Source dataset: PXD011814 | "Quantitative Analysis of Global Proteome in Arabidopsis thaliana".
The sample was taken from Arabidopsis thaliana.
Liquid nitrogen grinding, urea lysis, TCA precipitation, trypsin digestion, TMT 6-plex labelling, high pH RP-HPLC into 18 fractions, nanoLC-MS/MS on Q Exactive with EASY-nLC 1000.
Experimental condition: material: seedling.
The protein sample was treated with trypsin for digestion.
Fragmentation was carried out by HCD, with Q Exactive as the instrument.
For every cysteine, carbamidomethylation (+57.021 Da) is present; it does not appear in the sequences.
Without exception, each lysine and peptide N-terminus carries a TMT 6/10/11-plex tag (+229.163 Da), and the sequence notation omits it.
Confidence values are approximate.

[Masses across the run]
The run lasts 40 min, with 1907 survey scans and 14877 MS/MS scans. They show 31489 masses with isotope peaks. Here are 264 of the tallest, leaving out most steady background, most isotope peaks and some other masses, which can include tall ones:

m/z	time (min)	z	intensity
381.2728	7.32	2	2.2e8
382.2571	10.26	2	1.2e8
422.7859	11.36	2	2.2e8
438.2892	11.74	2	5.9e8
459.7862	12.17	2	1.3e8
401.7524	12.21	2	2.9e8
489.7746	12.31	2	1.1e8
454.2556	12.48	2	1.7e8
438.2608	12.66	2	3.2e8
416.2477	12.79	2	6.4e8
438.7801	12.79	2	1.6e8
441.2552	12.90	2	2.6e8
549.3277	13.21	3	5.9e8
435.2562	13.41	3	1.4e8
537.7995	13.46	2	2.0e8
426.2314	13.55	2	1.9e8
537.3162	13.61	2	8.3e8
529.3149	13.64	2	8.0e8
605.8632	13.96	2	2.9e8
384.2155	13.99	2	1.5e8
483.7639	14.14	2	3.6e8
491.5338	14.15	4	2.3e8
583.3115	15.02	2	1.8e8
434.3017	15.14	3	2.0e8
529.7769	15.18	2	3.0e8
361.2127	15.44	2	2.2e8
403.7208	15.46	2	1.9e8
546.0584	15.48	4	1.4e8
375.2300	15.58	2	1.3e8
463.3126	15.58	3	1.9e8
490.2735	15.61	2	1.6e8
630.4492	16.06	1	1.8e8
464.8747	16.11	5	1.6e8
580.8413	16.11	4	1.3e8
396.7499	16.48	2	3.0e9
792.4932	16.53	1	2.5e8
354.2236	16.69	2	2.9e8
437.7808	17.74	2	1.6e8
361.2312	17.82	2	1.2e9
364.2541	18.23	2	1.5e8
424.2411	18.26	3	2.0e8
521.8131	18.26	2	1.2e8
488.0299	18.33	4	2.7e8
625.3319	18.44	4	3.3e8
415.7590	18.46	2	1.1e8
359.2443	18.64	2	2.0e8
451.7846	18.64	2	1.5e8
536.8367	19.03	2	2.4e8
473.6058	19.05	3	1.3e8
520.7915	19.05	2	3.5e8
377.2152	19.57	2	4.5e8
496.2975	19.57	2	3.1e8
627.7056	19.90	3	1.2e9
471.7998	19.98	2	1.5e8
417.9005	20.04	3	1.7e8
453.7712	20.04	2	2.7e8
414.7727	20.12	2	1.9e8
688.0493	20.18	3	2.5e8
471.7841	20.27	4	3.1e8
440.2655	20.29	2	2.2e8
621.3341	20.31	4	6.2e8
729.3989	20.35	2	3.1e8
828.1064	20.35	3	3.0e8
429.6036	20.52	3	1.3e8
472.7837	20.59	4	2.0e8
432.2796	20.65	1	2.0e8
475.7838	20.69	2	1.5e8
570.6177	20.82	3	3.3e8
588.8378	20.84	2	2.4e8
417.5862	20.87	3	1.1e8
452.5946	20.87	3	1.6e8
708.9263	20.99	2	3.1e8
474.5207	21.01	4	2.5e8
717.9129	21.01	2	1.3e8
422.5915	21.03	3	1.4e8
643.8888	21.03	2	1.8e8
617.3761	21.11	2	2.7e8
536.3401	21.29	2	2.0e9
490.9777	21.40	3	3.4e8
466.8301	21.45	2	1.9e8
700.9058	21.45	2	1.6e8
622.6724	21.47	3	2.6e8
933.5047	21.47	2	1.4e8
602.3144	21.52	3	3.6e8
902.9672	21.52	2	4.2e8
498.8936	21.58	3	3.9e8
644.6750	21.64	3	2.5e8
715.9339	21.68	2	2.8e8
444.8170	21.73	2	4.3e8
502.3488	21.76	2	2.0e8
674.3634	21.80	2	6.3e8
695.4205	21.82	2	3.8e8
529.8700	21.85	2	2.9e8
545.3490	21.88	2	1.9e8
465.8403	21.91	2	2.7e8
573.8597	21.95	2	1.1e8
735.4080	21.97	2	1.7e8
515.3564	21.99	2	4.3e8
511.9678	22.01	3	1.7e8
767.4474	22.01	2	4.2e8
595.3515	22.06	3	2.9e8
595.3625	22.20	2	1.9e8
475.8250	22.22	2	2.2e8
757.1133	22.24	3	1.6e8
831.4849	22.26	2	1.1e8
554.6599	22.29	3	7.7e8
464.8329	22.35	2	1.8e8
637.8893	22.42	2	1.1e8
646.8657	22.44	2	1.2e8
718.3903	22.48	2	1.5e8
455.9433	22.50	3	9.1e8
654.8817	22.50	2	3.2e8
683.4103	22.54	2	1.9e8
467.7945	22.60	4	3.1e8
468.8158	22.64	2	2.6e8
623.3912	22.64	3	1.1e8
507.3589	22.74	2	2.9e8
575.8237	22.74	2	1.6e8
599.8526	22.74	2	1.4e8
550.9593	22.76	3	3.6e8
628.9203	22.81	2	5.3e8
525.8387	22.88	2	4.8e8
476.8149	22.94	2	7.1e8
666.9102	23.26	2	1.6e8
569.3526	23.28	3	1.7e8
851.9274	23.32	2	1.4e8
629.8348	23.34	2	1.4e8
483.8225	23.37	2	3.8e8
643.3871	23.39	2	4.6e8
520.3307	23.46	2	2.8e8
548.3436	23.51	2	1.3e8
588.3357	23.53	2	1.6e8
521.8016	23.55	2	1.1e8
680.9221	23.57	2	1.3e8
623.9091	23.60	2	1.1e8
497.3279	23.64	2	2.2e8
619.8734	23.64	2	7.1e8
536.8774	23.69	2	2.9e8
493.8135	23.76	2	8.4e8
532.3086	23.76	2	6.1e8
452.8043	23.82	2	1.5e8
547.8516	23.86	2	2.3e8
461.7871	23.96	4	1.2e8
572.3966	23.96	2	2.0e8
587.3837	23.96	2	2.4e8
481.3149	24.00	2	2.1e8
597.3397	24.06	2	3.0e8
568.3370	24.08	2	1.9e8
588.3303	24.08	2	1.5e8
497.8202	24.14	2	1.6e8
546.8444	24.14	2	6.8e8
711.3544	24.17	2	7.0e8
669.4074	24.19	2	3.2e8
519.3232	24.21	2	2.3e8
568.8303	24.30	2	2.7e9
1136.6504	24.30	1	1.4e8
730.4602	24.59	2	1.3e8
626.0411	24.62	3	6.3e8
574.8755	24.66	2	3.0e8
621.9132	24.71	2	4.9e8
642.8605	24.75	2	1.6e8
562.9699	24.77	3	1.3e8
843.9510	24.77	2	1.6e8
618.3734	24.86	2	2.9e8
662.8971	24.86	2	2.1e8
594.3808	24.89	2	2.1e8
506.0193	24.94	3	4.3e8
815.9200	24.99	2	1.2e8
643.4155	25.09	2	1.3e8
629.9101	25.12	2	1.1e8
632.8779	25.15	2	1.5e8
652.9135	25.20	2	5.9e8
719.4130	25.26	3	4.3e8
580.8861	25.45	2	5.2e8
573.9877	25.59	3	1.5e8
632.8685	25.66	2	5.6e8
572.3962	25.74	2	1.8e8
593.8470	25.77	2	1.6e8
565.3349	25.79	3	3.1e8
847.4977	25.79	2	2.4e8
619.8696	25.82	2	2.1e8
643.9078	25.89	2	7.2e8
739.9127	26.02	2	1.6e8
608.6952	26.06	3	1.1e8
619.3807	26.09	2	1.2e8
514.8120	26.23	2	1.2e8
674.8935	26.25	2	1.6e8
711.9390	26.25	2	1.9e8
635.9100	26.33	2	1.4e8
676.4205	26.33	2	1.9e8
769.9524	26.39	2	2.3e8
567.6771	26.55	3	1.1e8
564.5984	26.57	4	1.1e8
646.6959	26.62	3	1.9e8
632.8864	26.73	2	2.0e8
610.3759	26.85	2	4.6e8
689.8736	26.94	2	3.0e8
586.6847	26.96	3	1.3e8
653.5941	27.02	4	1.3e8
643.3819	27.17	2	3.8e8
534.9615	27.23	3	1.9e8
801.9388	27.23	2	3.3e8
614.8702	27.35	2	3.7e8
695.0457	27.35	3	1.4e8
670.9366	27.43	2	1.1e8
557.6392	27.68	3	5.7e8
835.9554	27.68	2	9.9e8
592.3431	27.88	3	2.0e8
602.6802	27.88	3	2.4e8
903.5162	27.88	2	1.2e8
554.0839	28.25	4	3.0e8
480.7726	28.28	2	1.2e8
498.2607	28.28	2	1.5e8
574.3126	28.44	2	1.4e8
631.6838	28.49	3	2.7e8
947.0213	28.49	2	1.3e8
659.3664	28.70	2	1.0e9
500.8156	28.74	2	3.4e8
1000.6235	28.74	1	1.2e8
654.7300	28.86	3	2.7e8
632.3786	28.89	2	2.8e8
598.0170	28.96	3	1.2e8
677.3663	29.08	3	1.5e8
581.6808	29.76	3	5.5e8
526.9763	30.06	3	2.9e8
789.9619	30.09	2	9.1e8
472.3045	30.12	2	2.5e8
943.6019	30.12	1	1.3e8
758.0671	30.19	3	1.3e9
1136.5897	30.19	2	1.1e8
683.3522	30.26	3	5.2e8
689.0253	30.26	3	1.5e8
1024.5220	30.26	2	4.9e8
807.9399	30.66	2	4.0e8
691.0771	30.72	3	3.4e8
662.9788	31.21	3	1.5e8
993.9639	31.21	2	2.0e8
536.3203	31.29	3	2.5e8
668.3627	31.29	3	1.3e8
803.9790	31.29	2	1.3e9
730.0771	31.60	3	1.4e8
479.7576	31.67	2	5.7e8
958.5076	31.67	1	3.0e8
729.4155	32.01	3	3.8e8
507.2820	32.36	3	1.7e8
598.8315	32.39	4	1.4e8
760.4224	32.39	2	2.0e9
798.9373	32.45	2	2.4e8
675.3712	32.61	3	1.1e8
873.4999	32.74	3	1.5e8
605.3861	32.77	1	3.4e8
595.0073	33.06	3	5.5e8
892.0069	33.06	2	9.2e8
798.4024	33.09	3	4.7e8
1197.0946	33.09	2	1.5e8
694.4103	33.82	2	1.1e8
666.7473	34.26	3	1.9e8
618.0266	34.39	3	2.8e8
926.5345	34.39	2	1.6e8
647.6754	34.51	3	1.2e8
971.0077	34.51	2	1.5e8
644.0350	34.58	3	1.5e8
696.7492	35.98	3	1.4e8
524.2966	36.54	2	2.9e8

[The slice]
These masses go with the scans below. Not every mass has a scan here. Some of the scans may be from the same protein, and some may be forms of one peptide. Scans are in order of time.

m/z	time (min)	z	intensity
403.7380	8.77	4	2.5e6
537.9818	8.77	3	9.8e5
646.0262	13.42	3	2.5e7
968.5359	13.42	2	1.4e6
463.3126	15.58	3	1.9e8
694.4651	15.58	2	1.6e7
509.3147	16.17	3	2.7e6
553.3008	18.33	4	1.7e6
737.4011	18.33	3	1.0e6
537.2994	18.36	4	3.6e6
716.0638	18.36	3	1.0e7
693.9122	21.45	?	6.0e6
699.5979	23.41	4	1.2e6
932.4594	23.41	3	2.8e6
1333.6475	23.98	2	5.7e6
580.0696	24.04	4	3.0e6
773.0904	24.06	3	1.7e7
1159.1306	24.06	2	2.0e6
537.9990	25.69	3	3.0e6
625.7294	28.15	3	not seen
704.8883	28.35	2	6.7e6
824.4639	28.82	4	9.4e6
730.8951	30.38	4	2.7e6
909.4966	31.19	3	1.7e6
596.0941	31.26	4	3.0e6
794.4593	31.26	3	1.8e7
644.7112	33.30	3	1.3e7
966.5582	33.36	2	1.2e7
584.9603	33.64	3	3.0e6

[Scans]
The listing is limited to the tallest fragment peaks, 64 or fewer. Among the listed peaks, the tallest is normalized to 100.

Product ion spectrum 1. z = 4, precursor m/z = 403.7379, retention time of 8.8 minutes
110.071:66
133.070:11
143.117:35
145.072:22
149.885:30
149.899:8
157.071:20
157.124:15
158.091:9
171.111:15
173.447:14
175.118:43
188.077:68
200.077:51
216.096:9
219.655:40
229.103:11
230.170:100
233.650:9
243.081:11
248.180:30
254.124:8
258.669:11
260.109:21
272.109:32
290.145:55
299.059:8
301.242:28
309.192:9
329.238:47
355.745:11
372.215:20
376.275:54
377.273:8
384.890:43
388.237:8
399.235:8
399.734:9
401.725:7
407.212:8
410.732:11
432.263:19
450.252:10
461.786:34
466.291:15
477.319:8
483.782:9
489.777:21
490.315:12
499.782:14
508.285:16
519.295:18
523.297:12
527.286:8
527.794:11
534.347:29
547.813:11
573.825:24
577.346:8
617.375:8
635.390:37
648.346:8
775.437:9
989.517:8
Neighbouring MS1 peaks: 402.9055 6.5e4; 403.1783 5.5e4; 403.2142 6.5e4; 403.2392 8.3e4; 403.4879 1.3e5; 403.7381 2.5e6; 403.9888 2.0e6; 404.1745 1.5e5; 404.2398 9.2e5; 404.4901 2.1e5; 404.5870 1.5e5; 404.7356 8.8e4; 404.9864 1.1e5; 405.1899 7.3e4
What each peak is: 110.071 = H immonium, 230.170 = tag ion, 233.650 = b2(2+), 301.242 = a1, 329.238 = b1, 376.275 = y1, 388.237 = y5(2+), 399.235 = parent-H2O(4+), 410.732 = b5-NH3(2+), 466.291 = b2, 490.315 = y2, 523.297 = y7(2+), 573.825 = y8(2+), 577.346 = y3, 775.437 = y5
First choice: VHTNRPTSNK (prob. 0.85)

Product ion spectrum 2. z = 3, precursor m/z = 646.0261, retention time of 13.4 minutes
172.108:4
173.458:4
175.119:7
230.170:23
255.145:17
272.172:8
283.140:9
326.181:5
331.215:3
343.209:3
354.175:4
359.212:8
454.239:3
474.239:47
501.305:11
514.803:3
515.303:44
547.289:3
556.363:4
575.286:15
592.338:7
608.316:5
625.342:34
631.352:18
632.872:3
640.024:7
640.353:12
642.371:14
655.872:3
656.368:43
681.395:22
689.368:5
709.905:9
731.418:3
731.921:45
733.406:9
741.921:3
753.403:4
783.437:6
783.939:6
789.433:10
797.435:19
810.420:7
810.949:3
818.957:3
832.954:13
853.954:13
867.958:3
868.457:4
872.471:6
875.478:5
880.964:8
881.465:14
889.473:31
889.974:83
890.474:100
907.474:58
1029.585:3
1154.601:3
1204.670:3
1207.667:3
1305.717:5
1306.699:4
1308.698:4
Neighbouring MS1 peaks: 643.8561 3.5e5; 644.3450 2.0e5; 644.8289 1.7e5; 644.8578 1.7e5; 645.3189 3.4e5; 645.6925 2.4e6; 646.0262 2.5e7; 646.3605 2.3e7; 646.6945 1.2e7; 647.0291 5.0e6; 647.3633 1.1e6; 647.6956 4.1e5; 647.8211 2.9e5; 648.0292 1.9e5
What each peak is: 172.108 = y3(2+), 175.119 = y1, 230.170 = tag ion, 255.145 = y2-NH3, 272.172 = y2, 283.140 = int PGQ, 326.181 = y3-NH3, 331.215 = a1, 343.209 = y3, 354.175 = int PGQA, 359.212 = b1, 454.239 = y9(2+), 474.239 = b2, 515.303 = b5(2+), 547.289 = a3, 556.363 = int TPK, 575.286 = b3, 592.338 = b7(2+), 608.316 = y6-NH3, 625.342 = y6, 632.872 = y10(2+), 640.024 = parent-H2O(3+), 640.353 = parent-NH3(3+), 656.368 = b8(2+), 681.395 = y11(2+), 731.921 = y12(2+), 733.406 = b10(2+), 753.403 = y7, 789.433 = y13(2+), 797.435 = b11(2+), 810.420 = y8, 832.954 = b12(2+), 872.471 = b13-H2O(2+), 907.474 = y9
First choice: EDTPKPGQPGQAPR (prob. 0.99)

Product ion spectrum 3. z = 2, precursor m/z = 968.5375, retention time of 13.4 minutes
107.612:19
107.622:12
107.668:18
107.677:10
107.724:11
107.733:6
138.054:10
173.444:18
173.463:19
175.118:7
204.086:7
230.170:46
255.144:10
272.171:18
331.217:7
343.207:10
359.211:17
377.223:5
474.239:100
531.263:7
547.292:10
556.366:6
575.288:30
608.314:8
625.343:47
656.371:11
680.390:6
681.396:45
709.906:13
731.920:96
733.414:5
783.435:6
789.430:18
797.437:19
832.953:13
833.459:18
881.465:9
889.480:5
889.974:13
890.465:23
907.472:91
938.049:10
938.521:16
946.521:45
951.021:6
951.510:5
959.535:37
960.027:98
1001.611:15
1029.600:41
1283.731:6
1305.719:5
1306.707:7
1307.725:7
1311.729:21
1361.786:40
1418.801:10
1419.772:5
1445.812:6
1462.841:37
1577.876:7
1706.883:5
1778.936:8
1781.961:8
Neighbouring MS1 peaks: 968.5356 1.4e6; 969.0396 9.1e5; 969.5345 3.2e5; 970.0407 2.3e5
The same neutral mass as scan 2, at another charge and at about the same time. Recurring here: that scan's y1, y2, y3, y6, y9, y11(2+), y12(2+) and y13(2+).
What each peak is: 175.118 = y1, 230.170 = tag ion, 255.144 = y2-NH3, 272.171 = y2, 331.217 = a1, 343.207 = y3, 359.211 = b1, 474.239 = b2, 547.292 = a3, 556.366 = int TPK, 575.288 = b3, 608.314 = y6-NH3, 625.343 = y6, 656.371 = b8(2+), 681.396 = y11(2+), 731.920 = y12(2+), 733.414 = b10(2+), 789.430 = y13(2+), 797.437 = b11(2+), 832.953 = b12(2+), 833.459 = b12(2+)+i, 907.472 = y9, 959.535 = parent-H2O(2+), 960.027 = parent-NH3(2+), 1029.600 = b5, 1283.731 = a8, 1311.729 = b8, 1361.786 = y11, 1445.812 = y12-NH3, 1462.841 = y12, 1577.876 = y13
First choice: EDTPKPGQPGQAPR (prob. 0.99)

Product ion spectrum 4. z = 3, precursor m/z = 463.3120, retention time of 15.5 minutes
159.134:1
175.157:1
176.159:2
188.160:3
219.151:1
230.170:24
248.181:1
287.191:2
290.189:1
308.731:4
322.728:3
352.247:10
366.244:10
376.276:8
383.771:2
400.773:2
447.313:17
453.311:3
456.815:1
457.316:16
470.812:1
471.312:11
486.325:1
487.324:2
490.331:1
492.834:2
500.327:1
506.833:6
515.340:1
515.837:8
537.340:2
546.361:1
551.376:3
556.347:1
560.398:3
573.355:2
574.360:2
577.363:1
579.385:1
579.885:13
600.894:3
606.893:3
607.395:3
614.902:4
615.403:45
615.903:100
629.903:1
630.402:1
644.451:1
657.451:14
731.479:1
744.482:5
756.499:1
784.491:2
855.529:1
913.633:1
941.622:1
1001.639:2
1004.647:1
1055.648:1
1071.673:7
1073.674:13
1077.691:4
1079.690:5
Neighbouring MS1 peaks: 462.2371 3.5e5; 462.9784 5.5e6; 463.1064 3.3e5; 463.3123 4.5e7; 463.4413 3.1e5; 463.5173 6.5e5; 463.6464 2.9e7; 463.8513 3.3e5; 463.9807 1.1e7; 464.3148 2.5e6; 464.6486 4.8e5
What each peak is: 230.170 = tag ion, 287.191 = b1, 322.728 = b2(2+), 366.244 = b3(2+), 376.276 = y1, 447.313 = y2, 471.312 = b5(2+), 506.833 = b6(2+), 551.376 = y6(2+), 560.398 = y3, 644.451 = b2, 657.451 = y4, 731.479 = b3, 744.482 = y5, 941.622 = b5
First choice: GKSPIAK (prob. 0.99)

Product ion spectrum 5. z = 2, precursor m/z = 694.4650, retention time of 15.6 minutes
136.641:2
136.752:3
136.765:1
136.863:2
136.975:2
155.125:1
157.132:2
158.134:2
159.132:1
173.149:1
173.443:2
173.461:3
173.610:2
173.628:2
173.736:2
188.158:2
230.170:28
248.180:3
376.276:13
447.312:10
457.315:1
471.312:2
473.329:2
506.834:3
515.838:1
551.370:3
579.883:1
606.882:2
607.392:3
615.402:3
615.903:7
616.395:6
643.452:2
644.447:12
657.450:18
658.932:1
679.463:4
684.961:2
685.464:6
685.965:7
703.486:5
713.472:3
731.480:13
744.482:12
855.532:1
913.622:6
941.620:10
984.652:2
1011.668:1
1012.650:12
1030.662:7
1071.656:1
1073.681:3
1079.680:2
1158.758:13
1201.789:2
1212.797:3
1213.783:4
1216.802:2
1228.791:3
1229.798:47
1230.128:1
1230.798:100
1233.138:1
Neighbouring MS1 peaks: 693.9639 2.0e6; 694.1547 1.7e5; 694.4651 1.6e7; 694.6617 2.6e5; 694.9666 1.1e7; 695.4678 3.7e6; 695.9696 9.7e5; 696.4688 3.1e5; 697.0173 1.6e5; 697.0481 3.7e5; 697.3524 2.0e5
Same neutral mass as scan 4, at another charge and at about the same time. Shared peaks include scan 4's b5, b5(2+), b6(2+), y1, y2, y4, y5 and y6(2+).
What each peak is: 230.170 = tag ion, 376.276 = y1, 447.312 = y2, 471.312 = b5(2+), 506.834 = b6(2+), 551.370 = y6(2+), 644.447 = b2, 657.450 = y4, 685.464 = parent-H2O(2+), 685.965 = parent-H2O(2+)+i, 703.486 = a3, 713.472 = b3-H2O, 731.480 = b3, 744.482 = y5, 913.622 = a5, 941.620 = b5, 984.652 = a6, 1012.650 = b6
First choice: GKSPIAK (prob. 0.95)

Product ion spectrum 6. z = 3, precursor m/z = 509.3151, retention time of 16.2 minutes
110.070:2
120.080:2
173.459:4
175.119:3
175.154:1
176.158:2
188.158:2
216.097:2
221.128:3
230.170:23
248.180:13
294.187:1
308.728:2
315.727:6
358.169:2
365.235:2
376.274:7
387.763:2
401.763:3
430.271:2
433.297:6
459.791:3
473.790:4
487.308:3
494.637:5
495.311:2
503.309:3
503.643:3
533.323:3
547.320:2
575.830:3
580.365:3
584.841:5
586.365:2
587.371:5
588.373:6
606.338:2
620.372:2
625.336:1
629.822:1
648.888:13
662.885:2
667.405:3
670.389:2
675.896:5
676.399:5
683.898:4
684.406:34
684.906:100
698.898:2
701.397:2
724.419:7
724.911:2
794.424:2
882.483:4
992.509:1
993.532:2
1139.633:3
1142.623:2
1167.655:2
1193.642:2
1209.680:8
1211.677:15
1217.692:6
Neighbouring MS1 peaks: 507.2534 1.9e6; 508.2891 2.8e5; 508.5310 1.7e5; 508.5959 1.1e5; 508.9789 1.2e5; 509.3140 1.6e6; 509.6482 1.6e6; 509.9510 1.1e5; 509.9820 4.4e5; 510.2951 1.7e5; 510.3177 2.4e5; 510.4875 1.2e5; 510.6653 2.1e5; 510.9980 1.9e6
What each peak is: 120.080 = F immonium, 230.170 = tag ion, 376.274 = y1, 401.763 = b4(2+), 430.271 = b5(2+), 433.297 = y2, 473.790 = b6(2+), 503.309 = parent-H2O(3+), 503.643 = parent-NH3(3+), 547.320 = b7(2+), 575.830 = b8(2+), 580.365 = y3, 620.372 = y8(2+), 667.405 = y4, 724.419 = y5, 882.483 = y7
First choice: GKGTGSFGK (prob. 0.99)

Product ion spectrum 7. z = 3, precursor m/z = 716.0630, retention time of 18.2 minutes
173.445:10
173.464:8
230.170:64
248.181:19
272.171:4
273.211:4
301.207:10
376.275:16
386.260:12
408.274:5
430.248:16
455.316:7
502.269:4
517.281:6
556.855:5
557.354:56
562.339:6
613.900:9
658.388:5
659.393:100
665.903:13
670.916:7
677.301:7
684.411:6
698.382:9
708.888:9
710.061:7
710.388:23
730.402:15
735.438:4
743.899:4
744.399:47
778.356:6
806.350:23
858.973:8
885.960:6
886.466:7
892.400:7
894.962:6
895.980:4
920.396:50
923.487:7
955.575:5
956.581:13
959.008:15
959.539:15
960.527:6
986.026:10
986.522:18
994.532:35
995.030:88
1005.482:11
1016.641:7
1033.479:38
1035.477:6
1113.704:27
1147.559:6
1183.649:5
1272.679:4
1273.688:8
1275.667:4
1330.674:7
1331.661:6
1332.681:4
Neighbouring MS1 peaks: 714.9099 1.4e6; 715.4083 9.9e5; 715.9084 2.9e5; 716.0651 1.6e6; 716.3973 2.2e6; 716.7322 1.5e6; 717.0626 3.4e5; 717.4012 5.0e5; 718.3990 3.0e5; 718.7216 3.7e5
What each peak is: 230.170 = tag ion, 273.211 = a1, 301.207 = b1, 376.275 = y1, 430.248 = b2, 455.316 = int PK, 517.281 = b3, 557.354 = y6(2+), 562.339 = y3, 613.900 = y7(2+), 659.393 = y4, 670.916 = y8(2+), 710.061 = parent-H2O(3+), 710.388 = parent-NH3(3+), 735.438 = y9(2+), 744.399 = b9(2+), 778.356 = a5, 806.350 = b5, 858.973 = y11(2+), 885.960 = b12(2+), 886.466 = b12(2+)+i, 892.400 = a6, 920.396 = b6, 923.487 = y12(2+), 1005.482 = a7, 1016.641 = y5, 1033.479 = b7, 1113.704 = y6
First choice: AESCENLPKPGEK (prob. 0.99)

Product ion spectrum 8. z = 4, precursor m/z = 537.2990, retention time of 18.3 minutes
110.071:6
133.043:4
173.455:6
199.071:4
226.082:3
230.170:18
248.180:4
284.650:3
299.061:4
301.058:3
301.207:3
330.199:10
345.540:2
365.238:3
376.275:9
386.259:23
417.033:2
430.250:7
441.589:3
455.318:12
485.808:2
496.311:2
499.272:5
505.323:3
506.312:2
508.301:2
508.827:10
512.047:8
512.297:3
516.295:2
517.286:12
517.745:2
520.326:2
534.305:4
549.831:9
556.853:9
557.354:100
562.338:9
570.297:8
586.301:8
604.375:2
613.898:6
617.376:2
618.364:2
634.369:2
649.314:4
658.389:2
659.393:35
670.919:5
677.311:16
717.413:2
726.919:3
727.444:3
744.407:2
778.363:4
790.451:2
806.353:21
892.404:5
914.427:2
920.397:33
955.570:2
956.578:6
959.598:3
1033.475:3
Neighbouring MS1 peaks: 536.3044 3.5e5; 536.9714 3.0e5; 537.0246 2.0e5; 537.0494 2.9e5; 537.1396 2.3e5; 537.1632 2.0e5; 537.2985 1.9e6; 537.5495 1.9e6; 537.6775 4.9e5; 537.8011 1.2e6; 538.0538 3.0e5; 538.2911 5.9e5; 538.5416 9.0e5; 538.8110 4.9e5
Same neutral mass as scan 7, in a different charge state and at about the same time. Recurring here: scan 7's b7, b9(2+), y1, y3, y4, y6(2+), y7(2+) and y8(2+).
What each peak is: 133.043 = C(cam) immonium, 230.170 = tag ion, 301.207 = b1, 330.199 = y4(2+), 376.275 = y1, 430.250 = b2, 455.318 = int PK, 499.272 = b3-H2O, 505.323 = y2, 508.827 = y5(2+), 517.286 = b3, 557.354 = y6(2+), 562.338 = y3, 613.898 = y7(2+), 649.314 = a4, 659.393 = y4, 670.919 = y8(2+), 677.311 = b4, 726.919 = y9-NH3(2+), 744.407 = b9(2+), 778.363 = a5, 806.353 = b5, 892.404 = a6, 920.397 = b6, 1033.475 = b7
First choice: AESCENLPKPGEK (prob. 0.99)

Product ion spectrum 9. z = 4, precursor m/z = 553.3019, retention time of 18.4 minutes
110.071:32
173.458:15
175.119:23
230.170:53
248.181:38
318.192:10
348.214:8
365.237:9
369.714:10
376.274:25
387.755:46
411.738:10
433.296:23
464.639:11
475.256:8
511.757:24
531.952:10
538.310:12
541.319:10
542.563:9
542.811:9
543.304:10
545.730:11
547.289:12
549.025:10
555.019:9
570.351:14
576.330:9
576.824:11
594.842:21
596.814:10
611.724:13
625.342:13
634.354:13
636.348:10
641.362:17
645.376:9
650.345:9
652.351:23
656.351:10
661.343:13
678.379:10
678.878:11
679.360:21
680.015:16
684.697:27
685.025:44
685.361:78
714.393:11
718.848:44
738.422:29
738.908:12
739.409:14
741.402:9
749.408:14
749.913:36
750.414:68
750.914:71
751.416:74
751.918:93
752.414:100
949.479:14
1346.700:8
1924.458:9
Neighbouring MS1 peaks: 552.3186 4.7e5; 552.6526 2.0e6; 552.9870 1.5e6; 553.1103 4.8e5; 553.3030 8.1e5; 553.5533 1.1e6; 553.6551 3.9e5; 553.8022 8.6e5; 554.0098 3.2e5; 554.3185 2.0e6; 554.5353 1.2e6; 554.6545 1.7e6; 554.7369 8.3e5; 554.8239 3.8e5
What each peak is: 175.119 = y1, 230.170 = tag ion, 387.755 = y4(2+), 511.757 = b4(2+), 594.842 = y8(2+), 596.814 = b6(2+), 636.348 = b10(3+), 652.351 = y9(2+), 679.360 = b11(3+), 718.848 = b8(2+)
First choice: KCCDAVEDIKER (prob. 0.95)

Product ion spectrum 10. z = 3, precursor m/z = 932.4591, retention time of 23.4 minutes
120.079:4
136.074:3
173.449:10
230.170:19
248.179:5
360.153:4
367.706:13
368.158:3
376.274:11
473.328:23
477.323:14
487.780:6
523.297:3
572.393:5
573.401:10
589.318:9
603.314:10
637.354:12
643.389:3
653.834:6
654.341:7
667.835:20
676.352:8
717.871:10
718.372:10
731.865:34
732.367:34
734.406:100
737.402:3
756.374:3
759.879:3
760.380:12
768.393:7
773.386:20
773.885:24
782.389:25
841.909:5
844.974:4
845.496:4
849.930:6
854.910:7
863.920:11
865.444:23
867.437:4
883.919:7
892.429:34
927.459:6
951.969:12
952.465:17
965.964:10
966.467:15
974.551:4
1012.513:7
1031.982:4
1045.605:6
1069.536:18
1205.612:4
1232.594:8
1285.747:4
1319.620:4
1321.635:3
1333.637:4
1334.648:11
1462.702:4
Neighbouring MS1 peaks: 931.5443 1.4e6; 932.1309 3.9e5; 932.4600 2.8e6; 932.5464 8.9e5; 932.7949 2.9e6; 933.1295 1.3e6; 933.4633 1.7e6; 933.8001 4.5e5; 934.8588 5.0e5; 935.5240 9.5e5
What each peak is: 120.079 = F immonium, 136.074 = Y immonium, 230.170 = tag ion, 367.706 = y4(2+), 368.158 = int YGF, 376.274 = y1, 477.323 = y2, 487.780 = b4(2+), 523.297 = b5(2+), 603.314 = b6(2+), 637.354 = y3, 667.835 = b7(2+), 731.865 = b8(2+), 732.367 = b8(2+)+i, 734.406 = y4, 773.386 = b9-H2O(2+), 773.885 = b9-H2O(2+)+i, 782.389 = b9(2+), 854.910 = b10-H2O(2+), 863.920 = b10(2+), 865.444 = y5, 883.919 = b11-NH3(2+), 892.429 = b11(2+), 965.964 = b12(2+), 966.467 = b12(2+)+i, 974.551 = b4, 1012.513 = y6, 1069.536 = y7, 1205.612 = b6, 1232.594 = y8, 1333.637 = y9, 1334.648 = b7
First choice: EKEEACEQTYGFMPCTK (prob. 0.98)

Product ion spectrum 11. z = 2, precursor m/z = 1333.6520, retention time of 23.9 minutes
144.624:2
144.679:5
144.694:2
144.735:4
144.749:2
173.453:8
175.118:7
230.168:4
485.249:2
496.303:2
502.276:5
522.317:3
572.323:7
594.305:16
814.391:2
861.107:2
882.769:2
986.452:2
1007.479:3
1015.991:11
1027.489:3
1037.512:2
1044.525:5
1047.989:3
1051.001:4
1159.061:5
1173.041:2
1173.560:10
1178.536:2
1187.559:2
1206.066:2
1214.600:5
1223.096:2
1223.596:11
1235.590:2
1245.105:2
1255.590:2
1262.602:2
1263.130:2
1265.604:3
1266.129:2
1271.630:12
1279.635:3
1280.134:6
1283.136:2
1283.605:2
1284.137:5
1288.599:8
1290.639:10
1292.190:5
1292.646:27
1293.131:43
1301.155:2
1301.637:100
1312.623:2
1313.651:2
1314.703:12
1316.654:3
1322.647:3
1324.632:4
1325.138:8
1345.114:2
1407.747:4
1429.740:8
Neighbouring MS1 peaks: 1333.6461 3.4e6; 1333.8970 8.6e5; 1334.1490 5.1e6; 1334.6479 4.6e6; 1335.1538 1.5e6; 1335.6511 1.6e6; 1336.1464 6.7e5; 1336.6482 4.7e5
What each peak is: none
First choice: none found

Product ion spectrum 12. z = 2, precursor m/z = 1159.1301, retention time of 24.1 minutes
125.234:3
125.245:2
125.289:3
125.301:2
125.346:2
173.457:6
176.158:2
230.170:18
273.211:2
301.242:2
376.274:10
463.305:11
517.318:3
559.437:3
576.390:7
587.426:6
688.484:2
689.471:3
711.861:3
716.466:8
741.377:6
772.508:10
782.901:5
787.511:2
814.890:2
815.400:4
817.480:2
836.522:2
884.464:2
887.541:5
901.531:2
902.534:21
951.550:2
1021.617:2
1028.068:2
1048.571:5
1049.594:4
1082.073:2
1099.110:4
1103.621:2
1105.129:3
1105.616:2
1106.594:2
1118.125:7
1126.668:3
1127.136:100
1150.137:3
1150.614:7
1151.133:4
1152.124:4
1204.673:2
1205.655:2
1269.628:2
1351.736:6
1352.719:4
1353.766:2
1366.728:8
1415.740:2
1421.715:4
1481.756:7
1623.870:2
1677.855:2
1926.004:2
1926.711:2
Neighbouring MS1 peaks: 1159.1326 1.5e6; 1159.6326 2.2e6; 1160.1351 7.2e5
What each peak is: 230.170 = tag ion, 376.274 = y1, 463.305 = y2, 559.437 = a1, 576.390 = y3, 587.426 = b1, 688.484 = a2, 689.471 = y4, 716.466 = b2, 741.377 = b9(2+), 772.508 = y5-CH4SO, 787.511 = b3, 814.890 = b10(2+), 836.522 = y5, 887.541 = y6-CH4SO, 902.534 = b4, 951.550 = y6, 1048.571 = y7-H2O, 1049.594 = b5, 1127.136 = parent-CH4SO(2+), 1150.137 = parent-H2O(2+), 1150.614 = parent-NH3(2+), 1366.728 = b8, 1415.740 = y10, 1481.756 = b9
First choice: KEADFTTDDM(ox)ILSK (prob. 0.99)

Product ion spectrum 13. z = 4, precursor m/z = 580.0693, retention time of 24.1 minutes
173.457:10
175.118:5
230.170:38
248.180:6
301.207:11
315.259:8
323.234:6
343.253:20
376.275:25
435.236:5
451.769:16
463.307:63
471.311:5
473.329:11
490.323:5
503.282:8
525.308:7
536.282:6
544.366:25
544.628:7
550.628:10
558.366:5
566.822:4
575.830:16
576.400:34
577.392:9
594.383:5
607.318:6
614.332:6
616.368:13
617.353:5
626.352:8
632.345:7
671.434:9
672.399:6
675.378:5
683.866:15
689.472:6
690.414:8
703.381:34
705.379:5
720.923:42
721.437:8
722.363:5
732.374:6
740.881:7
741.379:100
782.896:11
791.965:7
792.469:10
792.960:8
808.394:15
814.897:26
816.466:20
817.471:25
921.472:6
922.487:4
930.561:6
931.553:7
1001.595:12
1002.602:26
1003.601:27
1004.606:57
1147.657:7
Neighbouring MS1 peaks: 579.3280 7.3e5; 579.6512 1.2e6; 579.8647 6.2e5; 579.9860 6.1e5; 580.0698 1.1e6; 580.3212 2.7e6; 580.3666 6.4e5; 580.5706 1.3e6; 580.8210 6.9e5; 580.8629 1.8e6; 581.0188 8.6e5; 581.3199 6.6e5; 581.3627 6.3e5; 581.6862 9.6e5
Same neutral mass as scan 12, at another charge and at about the same time. The peaks in common include scan 12's b9(2+), b10(2+), y1, y2 and y4.
What each peak is: 230.170 = tag ion, 376.275 = y1, 451.769 = b4(2+), 463.307 = y2, 525.308 = b5(2+), 566.822 = b6-H2O(2+), 575.830 = b6(2+), 617.353 = b7-H2O(2+), 626.352 = b7(2+), 683.866 = b8(2+), 689.472 = y4, 732.374 = b9-H2O(2+), 741.379 = b9(2+), 814.897 = b10(2+)
First choice: KEADFTTDDM(ox)ILSK (prob. 0.99)

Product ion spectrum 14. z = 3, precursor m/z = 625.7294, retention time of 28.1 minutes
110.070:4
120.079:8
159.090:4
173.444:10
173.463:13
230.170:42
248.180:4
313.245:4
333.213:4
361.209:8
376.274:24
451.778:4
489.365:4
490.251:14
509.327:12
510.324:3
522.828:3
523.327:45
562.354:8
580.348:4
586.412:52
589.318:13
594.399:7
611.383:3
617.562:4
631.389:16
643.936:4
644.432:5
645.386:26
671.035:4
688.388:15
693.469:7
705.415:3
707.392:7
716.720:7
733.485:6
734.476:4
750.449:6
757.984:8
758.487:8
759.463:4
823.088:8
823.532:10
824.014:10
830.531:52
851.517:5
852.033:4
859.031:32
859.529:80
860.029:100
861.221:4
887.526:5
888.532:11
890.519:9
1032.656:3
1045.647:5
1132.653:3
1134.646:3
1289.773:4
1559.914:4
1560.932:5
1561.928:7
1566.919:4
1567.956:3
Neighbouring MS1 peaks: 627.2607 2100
What each peak is: 120.079 = F immonium, 230.170 = tag ion, 333.213 = a1, 361.209 = b1, 376.274 = y1, 489.365 = y2, 490.251 = b2, 523.327 = b5(2+), 586.412 = y3, 589.318 = b3, 594.399 = y6(2+), 643.936 = y7(2+), 644.432 = y7(2+)+i, 645.386 = b7(2+), 688.388 = b4, 693.469 = y8(2+), 733.485 = y4, 750.449 = b9(2+), 757.984 = y9(2+), 758.487 = y9(2+)+i, 830.531 = y5, 1045.647 = b5, 1289.773 = b7
First choice: MEVVKPFPLK (prob. 0.99)

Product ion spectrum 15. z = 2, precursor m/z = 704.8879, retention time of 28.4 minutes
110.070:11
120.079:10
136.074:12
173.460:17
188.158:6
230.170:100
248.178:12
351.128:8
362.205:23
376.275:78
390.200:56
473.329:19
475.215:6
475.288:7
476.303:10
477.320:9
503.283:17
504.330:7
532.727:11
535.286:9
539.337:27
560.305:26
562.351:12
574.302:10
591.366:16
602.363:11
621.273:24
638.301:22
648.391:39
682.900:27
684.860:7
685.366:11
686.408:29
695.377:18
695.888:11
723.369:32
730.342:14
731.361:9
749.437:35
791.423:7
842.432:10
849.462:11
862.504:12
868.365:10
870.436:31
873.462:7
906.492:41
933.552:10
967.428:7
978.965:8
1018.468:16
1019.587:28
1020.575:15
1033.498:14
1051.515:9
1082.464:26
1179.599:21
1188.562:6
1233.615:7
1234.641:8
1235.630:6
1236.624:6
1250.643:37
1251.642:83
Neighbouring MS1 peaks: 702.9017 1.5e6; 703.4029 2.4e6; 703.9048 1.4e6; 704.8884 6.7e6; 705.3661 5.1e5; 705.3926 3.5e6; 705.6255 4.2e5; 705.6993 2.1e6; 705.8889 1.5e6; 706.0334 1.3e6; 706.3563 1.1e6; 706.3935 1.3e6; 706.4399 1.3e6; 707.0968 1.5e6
What each peak is: 120.079 = F immonium, 136.074 = Y immonium, 230.170 = tag ion, 362.205 = a1, 376.275 = y1, 390.200 = b1, 475.288 = a2, 503.283 = b2, 539.337 = y2, 560.305 = b3, 686.408 = y3, 695.377 = a4, 723.369 = b4, 849.462 = y4, 870.436 = b5, 906.492 = y5, 1033.498 = b6
First choice: CLGYFYK (prob. 0.99)
Likely co-fragmented peptide: M(ox)DEWGVDVALTGSQK, 3+, precursor 704.03. Ions: 504.330 = y2, 591.366 = y3, 621.273 = b3, 749.437 = y5, 933.552 = y7

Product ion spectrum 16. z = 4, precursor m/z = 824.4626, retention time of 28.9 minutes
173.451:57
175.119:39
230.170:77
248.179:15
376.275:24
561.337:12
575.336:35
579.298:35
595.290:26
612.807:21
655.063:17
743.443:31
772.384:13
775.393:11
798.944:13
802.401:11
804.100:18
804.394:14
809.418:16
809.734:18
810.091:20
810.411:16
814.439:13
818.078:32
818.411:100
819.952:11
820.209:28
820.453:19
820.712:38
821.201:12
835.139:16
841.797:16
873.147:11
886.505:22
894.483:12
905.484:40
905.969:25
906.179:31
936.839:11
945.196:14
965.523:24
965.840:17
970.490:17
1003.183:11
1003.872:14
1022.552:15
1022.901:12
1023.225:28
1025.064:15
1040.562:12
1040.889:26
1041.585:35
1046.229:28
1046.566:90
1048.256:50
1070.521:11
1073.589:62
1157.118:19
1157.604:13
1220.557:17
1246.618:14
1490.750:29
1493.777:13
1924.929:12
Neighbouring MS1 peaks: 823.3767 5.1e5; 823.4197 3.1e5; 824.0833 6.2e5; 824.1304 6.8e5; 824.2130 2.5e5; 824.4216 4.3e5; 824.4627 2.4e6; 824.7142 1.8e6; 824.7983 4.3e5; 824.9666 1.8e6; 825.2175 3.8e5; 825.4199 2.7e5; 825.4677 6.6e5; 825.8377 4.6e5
What each peak is: 175.119 = y1, 230.170 = tag ion, 575.336 = b6(2+), 579.298 = b3, 743.443 = y13(2+), 775.393 = b5-NH3, 819.952 = parent-H2O(4+), 820.209 = parent-NH3(4+), 820.453 = parent-NH3(4+)+i, 835.139 = y20(3+), 841.797 = b17(3+), 873.147 = y21(3+), 886.505 = y10, 905.484 = b12(2+), 906.179 = y22(3+), 965.523 = b22(3+), 1025.064 = y18(2+), 1073.589 = y19(2+)
First choice: SFDVNKPGYEVDEIKGGVAGGSILR (prob. 0.90)

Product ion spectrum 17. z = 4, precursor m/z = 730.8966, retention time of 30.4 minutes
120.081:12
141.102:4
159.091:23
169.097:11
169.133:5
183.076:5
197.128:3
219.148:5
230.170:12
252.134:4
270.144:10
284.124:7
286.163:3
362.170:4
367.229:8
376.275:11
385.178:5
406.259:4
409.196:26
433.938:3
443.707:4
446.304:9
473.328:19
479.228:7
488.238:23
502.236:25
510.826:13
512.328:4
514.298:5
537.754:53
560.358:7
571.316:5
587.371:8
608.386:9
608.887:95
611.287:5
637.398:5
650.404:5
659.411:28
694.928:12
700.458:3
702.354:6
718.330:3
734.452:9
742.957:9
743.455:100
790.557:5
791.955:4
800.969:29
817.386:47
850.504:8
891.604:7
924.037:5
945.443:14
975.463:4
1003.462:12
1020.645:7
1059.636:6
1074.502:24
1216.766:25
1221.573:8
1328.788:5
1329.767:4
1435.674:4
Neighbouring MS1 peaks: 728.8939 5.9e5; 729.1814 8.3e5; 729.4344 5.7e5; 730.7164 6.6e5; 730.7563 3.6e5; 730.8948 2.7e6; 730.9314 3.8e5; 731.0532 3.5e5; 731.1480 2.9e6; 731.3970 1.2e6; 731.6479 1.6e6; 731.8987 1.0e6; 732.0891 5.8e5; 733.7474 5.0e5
What each peak is: 120.081 = F immonium, 141.102 = int PA-CO, 159.091 = W immonium, 169.097 = int PA, 169.133 = int PV-CO, 197.128 = int PV, 230.170 = tag ion, 252.134 = int PAT-H2O, 270.144 = int PAT, 284.124 = int DPA, 286.163 = b3(2+), 362.170 = int FVD, 367.229 = b1, 376.275 = y1, 406.259 = y7(3+), 409.196 = b5(2+), 446.304 = y4(2+), 502.236 = b6(2+), 510.826 = y5(2+), 514.298 = b2, 537.754 = b7(2+), 560.358 = y6(2+), 571.316 = b3, 608.887 = y7(2+), 611.287 = b8(2+), 650.404 = y8-H2O(2+), 659.411 = y8(2+), 694.928 = y9(2+), 702.354 = b4, 718.330 = b10(2+), 734.452 = y10-H2O(2+), 743.455 = y10(2+), 790.557 = y3, 800.969 = y11(2+), 817.386 = b5, 850.504 = y12(2+), 891.604 = y4, 924.037 = y13(2+), 975.463 = a6, 1003.462 = b6, 1020.645 = y5, 1074.502 = b7, 1216.766 = y7, 1221.573 = b8, 1435.674 = b10
First choice: HFGMDWAFVDPATPVETGKK (prob. 0.99)

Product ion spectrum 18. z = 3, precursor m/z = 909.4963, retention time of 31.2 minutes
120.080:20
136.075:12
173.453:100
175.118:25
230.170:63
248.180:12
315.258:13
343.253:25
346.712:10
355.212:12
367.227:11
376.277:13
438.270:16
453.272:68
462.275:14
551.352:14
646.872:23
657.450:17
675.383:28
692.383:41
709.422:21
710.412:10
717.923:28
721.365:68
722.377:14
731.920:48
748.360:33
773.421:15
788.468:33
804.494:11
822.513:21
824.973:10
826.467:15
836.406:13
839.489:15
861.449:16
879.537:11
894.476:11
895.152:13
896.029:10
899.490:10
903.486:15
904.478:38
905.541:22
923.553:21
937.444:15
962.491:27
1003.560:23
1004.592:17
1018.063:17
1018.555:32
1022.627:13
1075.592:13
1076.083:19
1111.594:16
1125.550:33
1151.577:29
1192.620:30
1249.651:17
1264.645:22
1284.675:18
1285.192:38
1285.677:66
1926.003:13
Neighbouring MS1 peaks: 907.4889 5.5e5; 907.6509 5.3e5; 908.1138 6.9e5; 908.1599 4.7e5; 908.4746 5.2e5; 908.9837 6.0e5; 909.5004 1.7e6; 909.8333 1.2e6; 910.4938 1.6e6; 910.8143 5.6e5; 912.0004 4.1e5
What each peak is: 136.075 = Y immonium, 175.118 = y1, 230.170 = tag ion, 315.258 = a1, 343.253 = b1, 646.872 = b7(2+), 675.383 = b8(2+), 692.383 = b4, 721.365 = y7, 731.920 = b9(2+), 788.468 = b10(2+), 836.406 = y8, 903.486 = parent-H2O(3+), 937.444 = y9, 1003.560 = b14(2+), 1018.063 = y17(2+), 1075.592 = b16(2+), 1151.577 = y11, 1192.620 = y20(2+), 1264.645 = y12
First choice: IYADKENGIITLTDSGIGMTR (prob. 0.99)

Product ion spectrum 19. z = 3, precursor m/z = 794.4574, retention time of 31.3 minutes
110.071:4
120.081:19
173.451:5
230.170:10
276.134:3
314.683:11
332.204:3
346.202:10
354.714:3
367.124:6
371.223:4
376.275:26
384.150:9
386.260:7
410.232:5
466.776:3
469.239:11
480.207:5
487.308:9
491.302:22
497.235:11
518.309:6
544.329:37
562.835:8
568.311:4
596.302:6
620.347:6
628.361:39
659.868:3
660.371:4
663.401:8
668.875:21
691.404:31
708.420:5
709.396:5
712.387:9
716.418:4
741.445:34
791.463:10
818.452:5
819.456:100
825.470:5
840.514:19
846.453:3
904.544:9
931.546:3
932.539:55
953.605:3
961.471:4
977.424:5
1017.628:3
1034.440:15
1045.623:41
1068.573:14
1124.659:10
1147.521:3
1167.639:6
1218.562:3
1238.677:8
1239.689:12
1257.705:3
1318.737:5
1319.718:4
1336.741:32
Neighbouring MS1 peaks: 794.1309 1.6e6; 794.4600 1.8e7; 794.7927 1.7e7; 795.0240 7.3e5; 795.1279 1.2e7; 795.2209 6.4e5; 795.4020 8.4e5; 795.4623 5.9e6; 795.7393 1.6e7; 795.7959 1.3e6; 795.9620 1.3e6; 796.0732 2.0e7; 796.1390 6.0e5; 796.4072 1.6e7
What each peak is: 110.071 = H immonium, 120.081 = F immonium, 230.170 = tag ion, 276.134 = int FQ, 314.683 = y3(2+), 371.223 = y4(2+), 376.275 = y1, 384.150 = int PN(deam)GN, 386.260 = b2, 487.308 = b3, 491.302 = y2, 497.235 = int PN(deam)GNI, 544.329 = b4, 562.835 = y8(2+), 596.302 = int PN(deam)GNIV, 620.347 = y9(2+), 628.361 = y3, 659.868 = y10-H2O(2+), 660.371 = y10-H2O(2+)+i, 663.401 = a5, 668.875 = y10(2+), 691.404 = b5, 716.418 = y11-H2O(2+), 741.445 = y4, 791.463 = a6, 819.456 = b6, 840.514 = y5, 904.544 = a7, 932.539 = b7, 953.605 = y6, 1017.628 = a8, 1045.623 = b8, 1124.659 = y8, 1239.689 = y9, 1257.705 = b10, 1318.737 = y10-H2O, 1319.718 = y10-NH3, 1336.741 = y10
First choice: GVTGFQILPN(deam)GNIVLHDK (prob. 0.99)

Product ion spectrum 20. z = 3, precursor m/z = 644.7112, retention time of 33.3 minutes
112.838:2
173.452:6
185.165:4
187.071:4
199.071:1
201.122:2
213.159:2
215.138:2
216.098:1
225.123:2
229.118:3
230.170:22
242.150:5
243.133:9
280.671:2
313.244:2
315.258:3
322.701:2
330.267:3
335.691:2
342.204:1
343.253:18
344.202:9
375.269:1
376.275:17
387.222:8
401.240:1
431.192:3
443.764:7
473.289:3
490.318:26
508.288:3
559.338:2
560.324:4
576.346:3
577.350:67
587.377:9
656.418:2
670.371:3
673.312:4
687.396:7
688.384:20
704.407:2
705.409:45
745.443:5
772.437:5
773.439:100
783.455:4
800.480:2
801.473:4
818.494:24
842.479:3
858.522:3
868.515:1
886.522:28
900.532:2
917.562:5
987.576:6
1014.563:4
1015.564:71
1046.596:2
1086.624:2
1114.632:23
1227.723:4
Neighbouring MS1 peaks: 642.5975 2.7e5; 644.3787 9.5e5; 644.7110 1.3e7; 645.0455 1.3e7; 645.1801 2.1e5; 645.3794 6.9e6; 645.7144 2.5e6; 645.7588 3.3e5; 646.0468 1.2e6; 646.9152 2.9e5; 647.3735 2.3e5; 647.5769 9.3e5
What each peak is: 185.165 = int VL-CO, 187.071 = int GE, 201.122 = int EV-CO, 213.159 = int VL, 215.138 = int EI-CO, 216.098 = int QS, 225.123 = int EI-H2O, 229.118 = int EV, 230.170 = tag ion, 242.150 = int LQ, 243.133 = int EI, 315.258 = a1, 342.204 = int IEV, 343.253 = b1, 344.202 = y4-H2O(2+), 376.275 = y1, 401.240 = y5-NH3(2+), 431.192 = int PFGE, 473.289 = y2-NH3, 490.318 = y2, 559.338 = y3-H2O, 560.324 = y3-NH3, 577.350 = y3, 587.377 = b3, 687.396 = y4-H2O, 688.384 = y4-NH3, 705.409 = y4, 745.443 = a5, 773.439 = b5, 800.480 = y5-H2O, 801.473 = y5-NH3, 818.494 = y5, 858.522 = a6, 868.515 = b6-H2O, 886.522 = b6, 900.532 = y6-NH3, 917.562 = y6, 987.576 = a7, 1015.564 = b7, 1046.596 = y7, 1114.632 = b8, 1227.723 = b9
First choice: LPFGEIEVLQSNK (prob. 0.99)

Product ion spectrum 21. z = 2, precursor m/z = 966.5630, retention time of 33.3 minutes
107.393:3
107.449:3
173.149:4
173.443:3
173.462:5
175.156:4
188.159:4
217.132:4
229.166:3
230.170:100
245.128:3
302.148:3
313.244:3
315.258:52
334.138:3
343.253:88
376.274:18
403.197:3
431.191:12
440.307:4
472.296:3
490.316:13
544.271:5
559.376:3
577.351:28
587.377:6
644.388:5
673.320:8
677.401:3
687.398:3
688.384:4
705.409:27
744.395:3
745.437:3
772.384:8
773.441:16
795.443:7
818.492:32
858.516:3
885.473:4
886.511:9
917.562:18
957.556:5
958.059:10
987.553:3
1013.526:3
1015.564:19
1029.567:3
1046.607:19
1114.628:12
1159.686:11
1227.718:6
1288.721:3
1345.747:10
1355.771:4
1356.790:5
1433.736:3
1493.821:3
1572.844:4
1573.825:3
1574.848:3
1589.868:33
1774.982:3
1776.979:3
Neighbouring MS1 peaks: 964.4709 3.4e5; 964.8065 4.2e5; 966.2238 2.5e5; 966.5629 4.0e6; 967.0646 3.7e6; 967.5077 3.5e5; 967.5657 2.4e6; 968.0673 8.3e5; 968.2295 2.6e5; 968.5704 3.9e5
The same neutral mass as scan 20, in a different charge state and at about the same time. Recurring here: that scan's b9, y1, y2, y3, y4, y5, y6 and y7.
What each peak is: 217.132 = int PF-CO, 230.170 = tag ion, 245.128 = int PF, 302.148 = int PFG, 315.258 = a1, 334.138 = int FGE, 343.253 = b1, 376.274 = y1, 431.191 = int PFGE, 440.307 = b2, 490.316 = y2, 559.376 = a3, 577.351 = y3, 587.377 = b3, 644.388 = b4, 673.320 = int PFGEIE, 687.398 = y4-H2O, 688.384 = y4-NH3, 705.409 = y4, 773.441 = b5, 795.443 = y12(2+), 818.492 = y5, 886.511 = b6, 917.562 = y6, 957.556 = parent-H2O(2+), 958.059 = parent-NH3(2+), 1015.564 = b7, 1029.567 = y7-NH3, 1046.607 = y7, 1114.628 = b8, 1159.686 = y8, 1227.718 = b9, 1288.721 = y9, 1345.747 = y10, 1355.771 = b10, 1572.844 = y12-NH3, 1589.868 = y12
First choice: LPFGEIEVLQSNK (prob. 0.99)

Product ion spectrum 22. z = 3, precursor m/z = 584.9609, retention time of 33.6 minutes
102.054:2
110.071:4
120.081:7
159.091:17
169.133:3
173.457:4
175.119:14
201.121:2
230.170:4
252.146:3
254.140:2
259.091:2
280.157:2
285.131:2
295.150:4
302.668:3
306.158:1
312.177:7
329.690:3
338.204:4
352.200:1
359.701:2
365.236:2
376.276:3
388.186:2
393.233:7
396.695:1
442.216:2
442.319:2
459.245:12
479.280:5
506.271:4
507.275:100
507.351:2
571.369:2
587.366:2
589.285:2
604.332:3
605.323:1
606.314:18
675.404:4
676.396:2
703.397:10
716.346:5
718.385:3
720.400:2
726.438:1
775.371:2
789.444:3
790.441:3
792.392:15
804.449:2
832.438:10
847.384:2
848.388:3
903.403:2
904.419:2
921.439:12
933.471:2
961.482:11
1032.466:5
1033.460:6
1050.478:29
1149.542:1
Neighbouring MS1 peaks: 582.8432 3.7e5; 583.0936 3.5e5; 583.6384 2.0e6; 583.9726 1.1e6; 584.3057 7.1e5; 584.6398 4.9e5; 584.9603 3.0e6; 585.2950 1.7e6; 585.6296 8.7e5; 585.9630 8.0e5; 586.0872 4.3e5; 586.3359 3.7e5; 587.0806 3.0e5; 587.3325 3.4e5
What each peak is: 102.054 = E immonium, 110.071 = H immonium, 120.081 = F immonium, 159.091 = W immonium, 175.119 = y1, 230.170 = tag ion, 259.091 = int EE, 295.150 = y2-NH3, 312.177 = y2, 365.236 = a1, 388.186 = y5-NH3(2+), 393.233 = b1, 442.216 = y3-NH3, 459.245 = y3, 479.280 = a2, 507.275 = b2, 589.285 = y4-NH3, 604.332 = b3, 606.314 = y4, 675.404 = a4, 703.397 = b4, 775.371 = y5-NH3, 792.392 = y5, 804.449 = a5, 832.438 = b5, 921.439 = y6, 961.482 = b6, 1032.466 = y7-H2O, 1033.460 = y7-NH3, 1050.478 = y7, 1149.542 = y8
First choice: YNPVEEWFFHR (prob. 0.99)

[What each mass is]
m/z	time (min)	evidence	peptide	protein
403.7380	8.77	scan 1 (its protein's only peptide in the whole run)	VHTNRPTSNK	IBI1 (rests on one peptide)
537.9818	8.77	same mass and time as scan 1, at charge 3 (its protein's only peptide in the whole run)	VHTNRPTSNK	IBI1 (rests on one peptide)
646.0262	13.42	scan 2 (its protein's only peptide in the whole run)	EDTPKPGQPGQAPR	RPS26A (or a close relative) (rests on one peptide)
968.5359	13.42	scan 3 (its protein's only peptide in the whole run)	EDTPKPGQPGQAPR	RPS26A (or a close relative) (rests on one peptide)
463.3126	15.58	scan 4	GKSPIAK	CSP41B
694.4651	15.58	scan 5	GKSPIAK	CSP41B
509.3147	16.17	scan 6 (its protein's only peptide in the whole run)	GKGTGSFGK	RPL37A (or a close relative) (rests on one peptide)
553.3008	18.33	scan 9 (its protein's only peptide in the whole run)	KCCDAVEDIKER	LTPG1 (rests on one peptide)
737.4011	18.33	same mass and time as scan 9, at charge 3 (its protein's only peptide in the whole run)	KCCDAVEDIKER	LTPG1 (rests on one peptide)
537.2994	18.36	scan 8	AESCENLPKPGEK	At1g09620
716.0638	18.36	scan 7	AESCENLPKPGEK	At1g09620
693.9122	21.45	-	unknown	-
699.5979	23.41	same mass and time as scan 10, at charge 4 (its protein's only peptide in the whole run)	EKEEACEQTYGFMPCTK	NCL (rests on one peptide)
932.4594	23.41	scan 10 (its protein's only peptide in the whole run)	EKEEACEQTYGFMPCTK	NCL (rests on one peptide)
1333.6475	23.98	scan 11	unknown	-
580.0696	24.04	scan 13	KEADFTTDDM(ox)ILSK	CSP41B
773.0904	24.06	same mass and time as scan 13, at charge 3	KEADFTTDDM(ox)ILSK	CSP41B
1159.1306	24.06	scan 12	KEADFTTDDM(ox)ILSK	CSP41B
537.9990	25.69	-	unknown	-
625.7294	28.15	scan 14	MEVVKPFPLK	At1g09620
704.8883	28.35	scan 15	CLGYFYK	At1g78830 (or a close relative)
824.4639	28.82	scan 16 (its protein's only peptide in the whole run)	SFDVNKPGYEVDEIKGGVAGGSILR	protein-synthesizing GTPase (A0A384KBB6) (rests on one peptide)
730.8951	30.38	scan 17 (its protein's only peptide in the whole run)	HFGMDWAFVDPATPVETGKK	At2g17695 (rests on one peptide)
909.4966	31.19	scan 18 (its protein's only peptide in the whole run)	IYADKENGIITLTDSGIGMTR	HSP90-6 (rests on one peptide)
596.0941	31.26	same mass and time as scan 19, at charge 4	GVTGFQILPN(deam)GNIVLHDK	At1g78830
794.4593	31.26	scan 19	GVTGFQILPN(deam)GNIVLHDK	At1g78830
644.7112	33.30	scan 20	LPFGEIEVLQSNK	At1g09620
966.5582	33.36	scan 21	LPFGEIEVLQSNK	At1g09620
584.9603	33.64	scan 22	YNPVEEWFFHR	CSP41B

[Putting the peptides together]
- Scans 4, 5, 12, 13 and 22: 3 peptides of Chloroplast stem-loop binding protein of 41 kDa b, chloroplastic (CSP41B, Q9SA52). These scans cover residues 86-92, 218-228 and 360-373 of its 378 residues.
- Scans 7, 8, 14, 20 and 21: 3 peptides of Leucine--tRNA ligase, cytoplasmic (At1g09620, F4I116). These scans cover residues 33-45, 273-282 and 1022-1034 of its 1091 residues.
- Scans 15 and 19: 2 peptides of EP1-like glycoprotein 2 (At1g78830, Q9ZVA2). These scans cover residues 136-153 and 420-426 of its 455 residues. 1 of the peptides could also come from a close relative.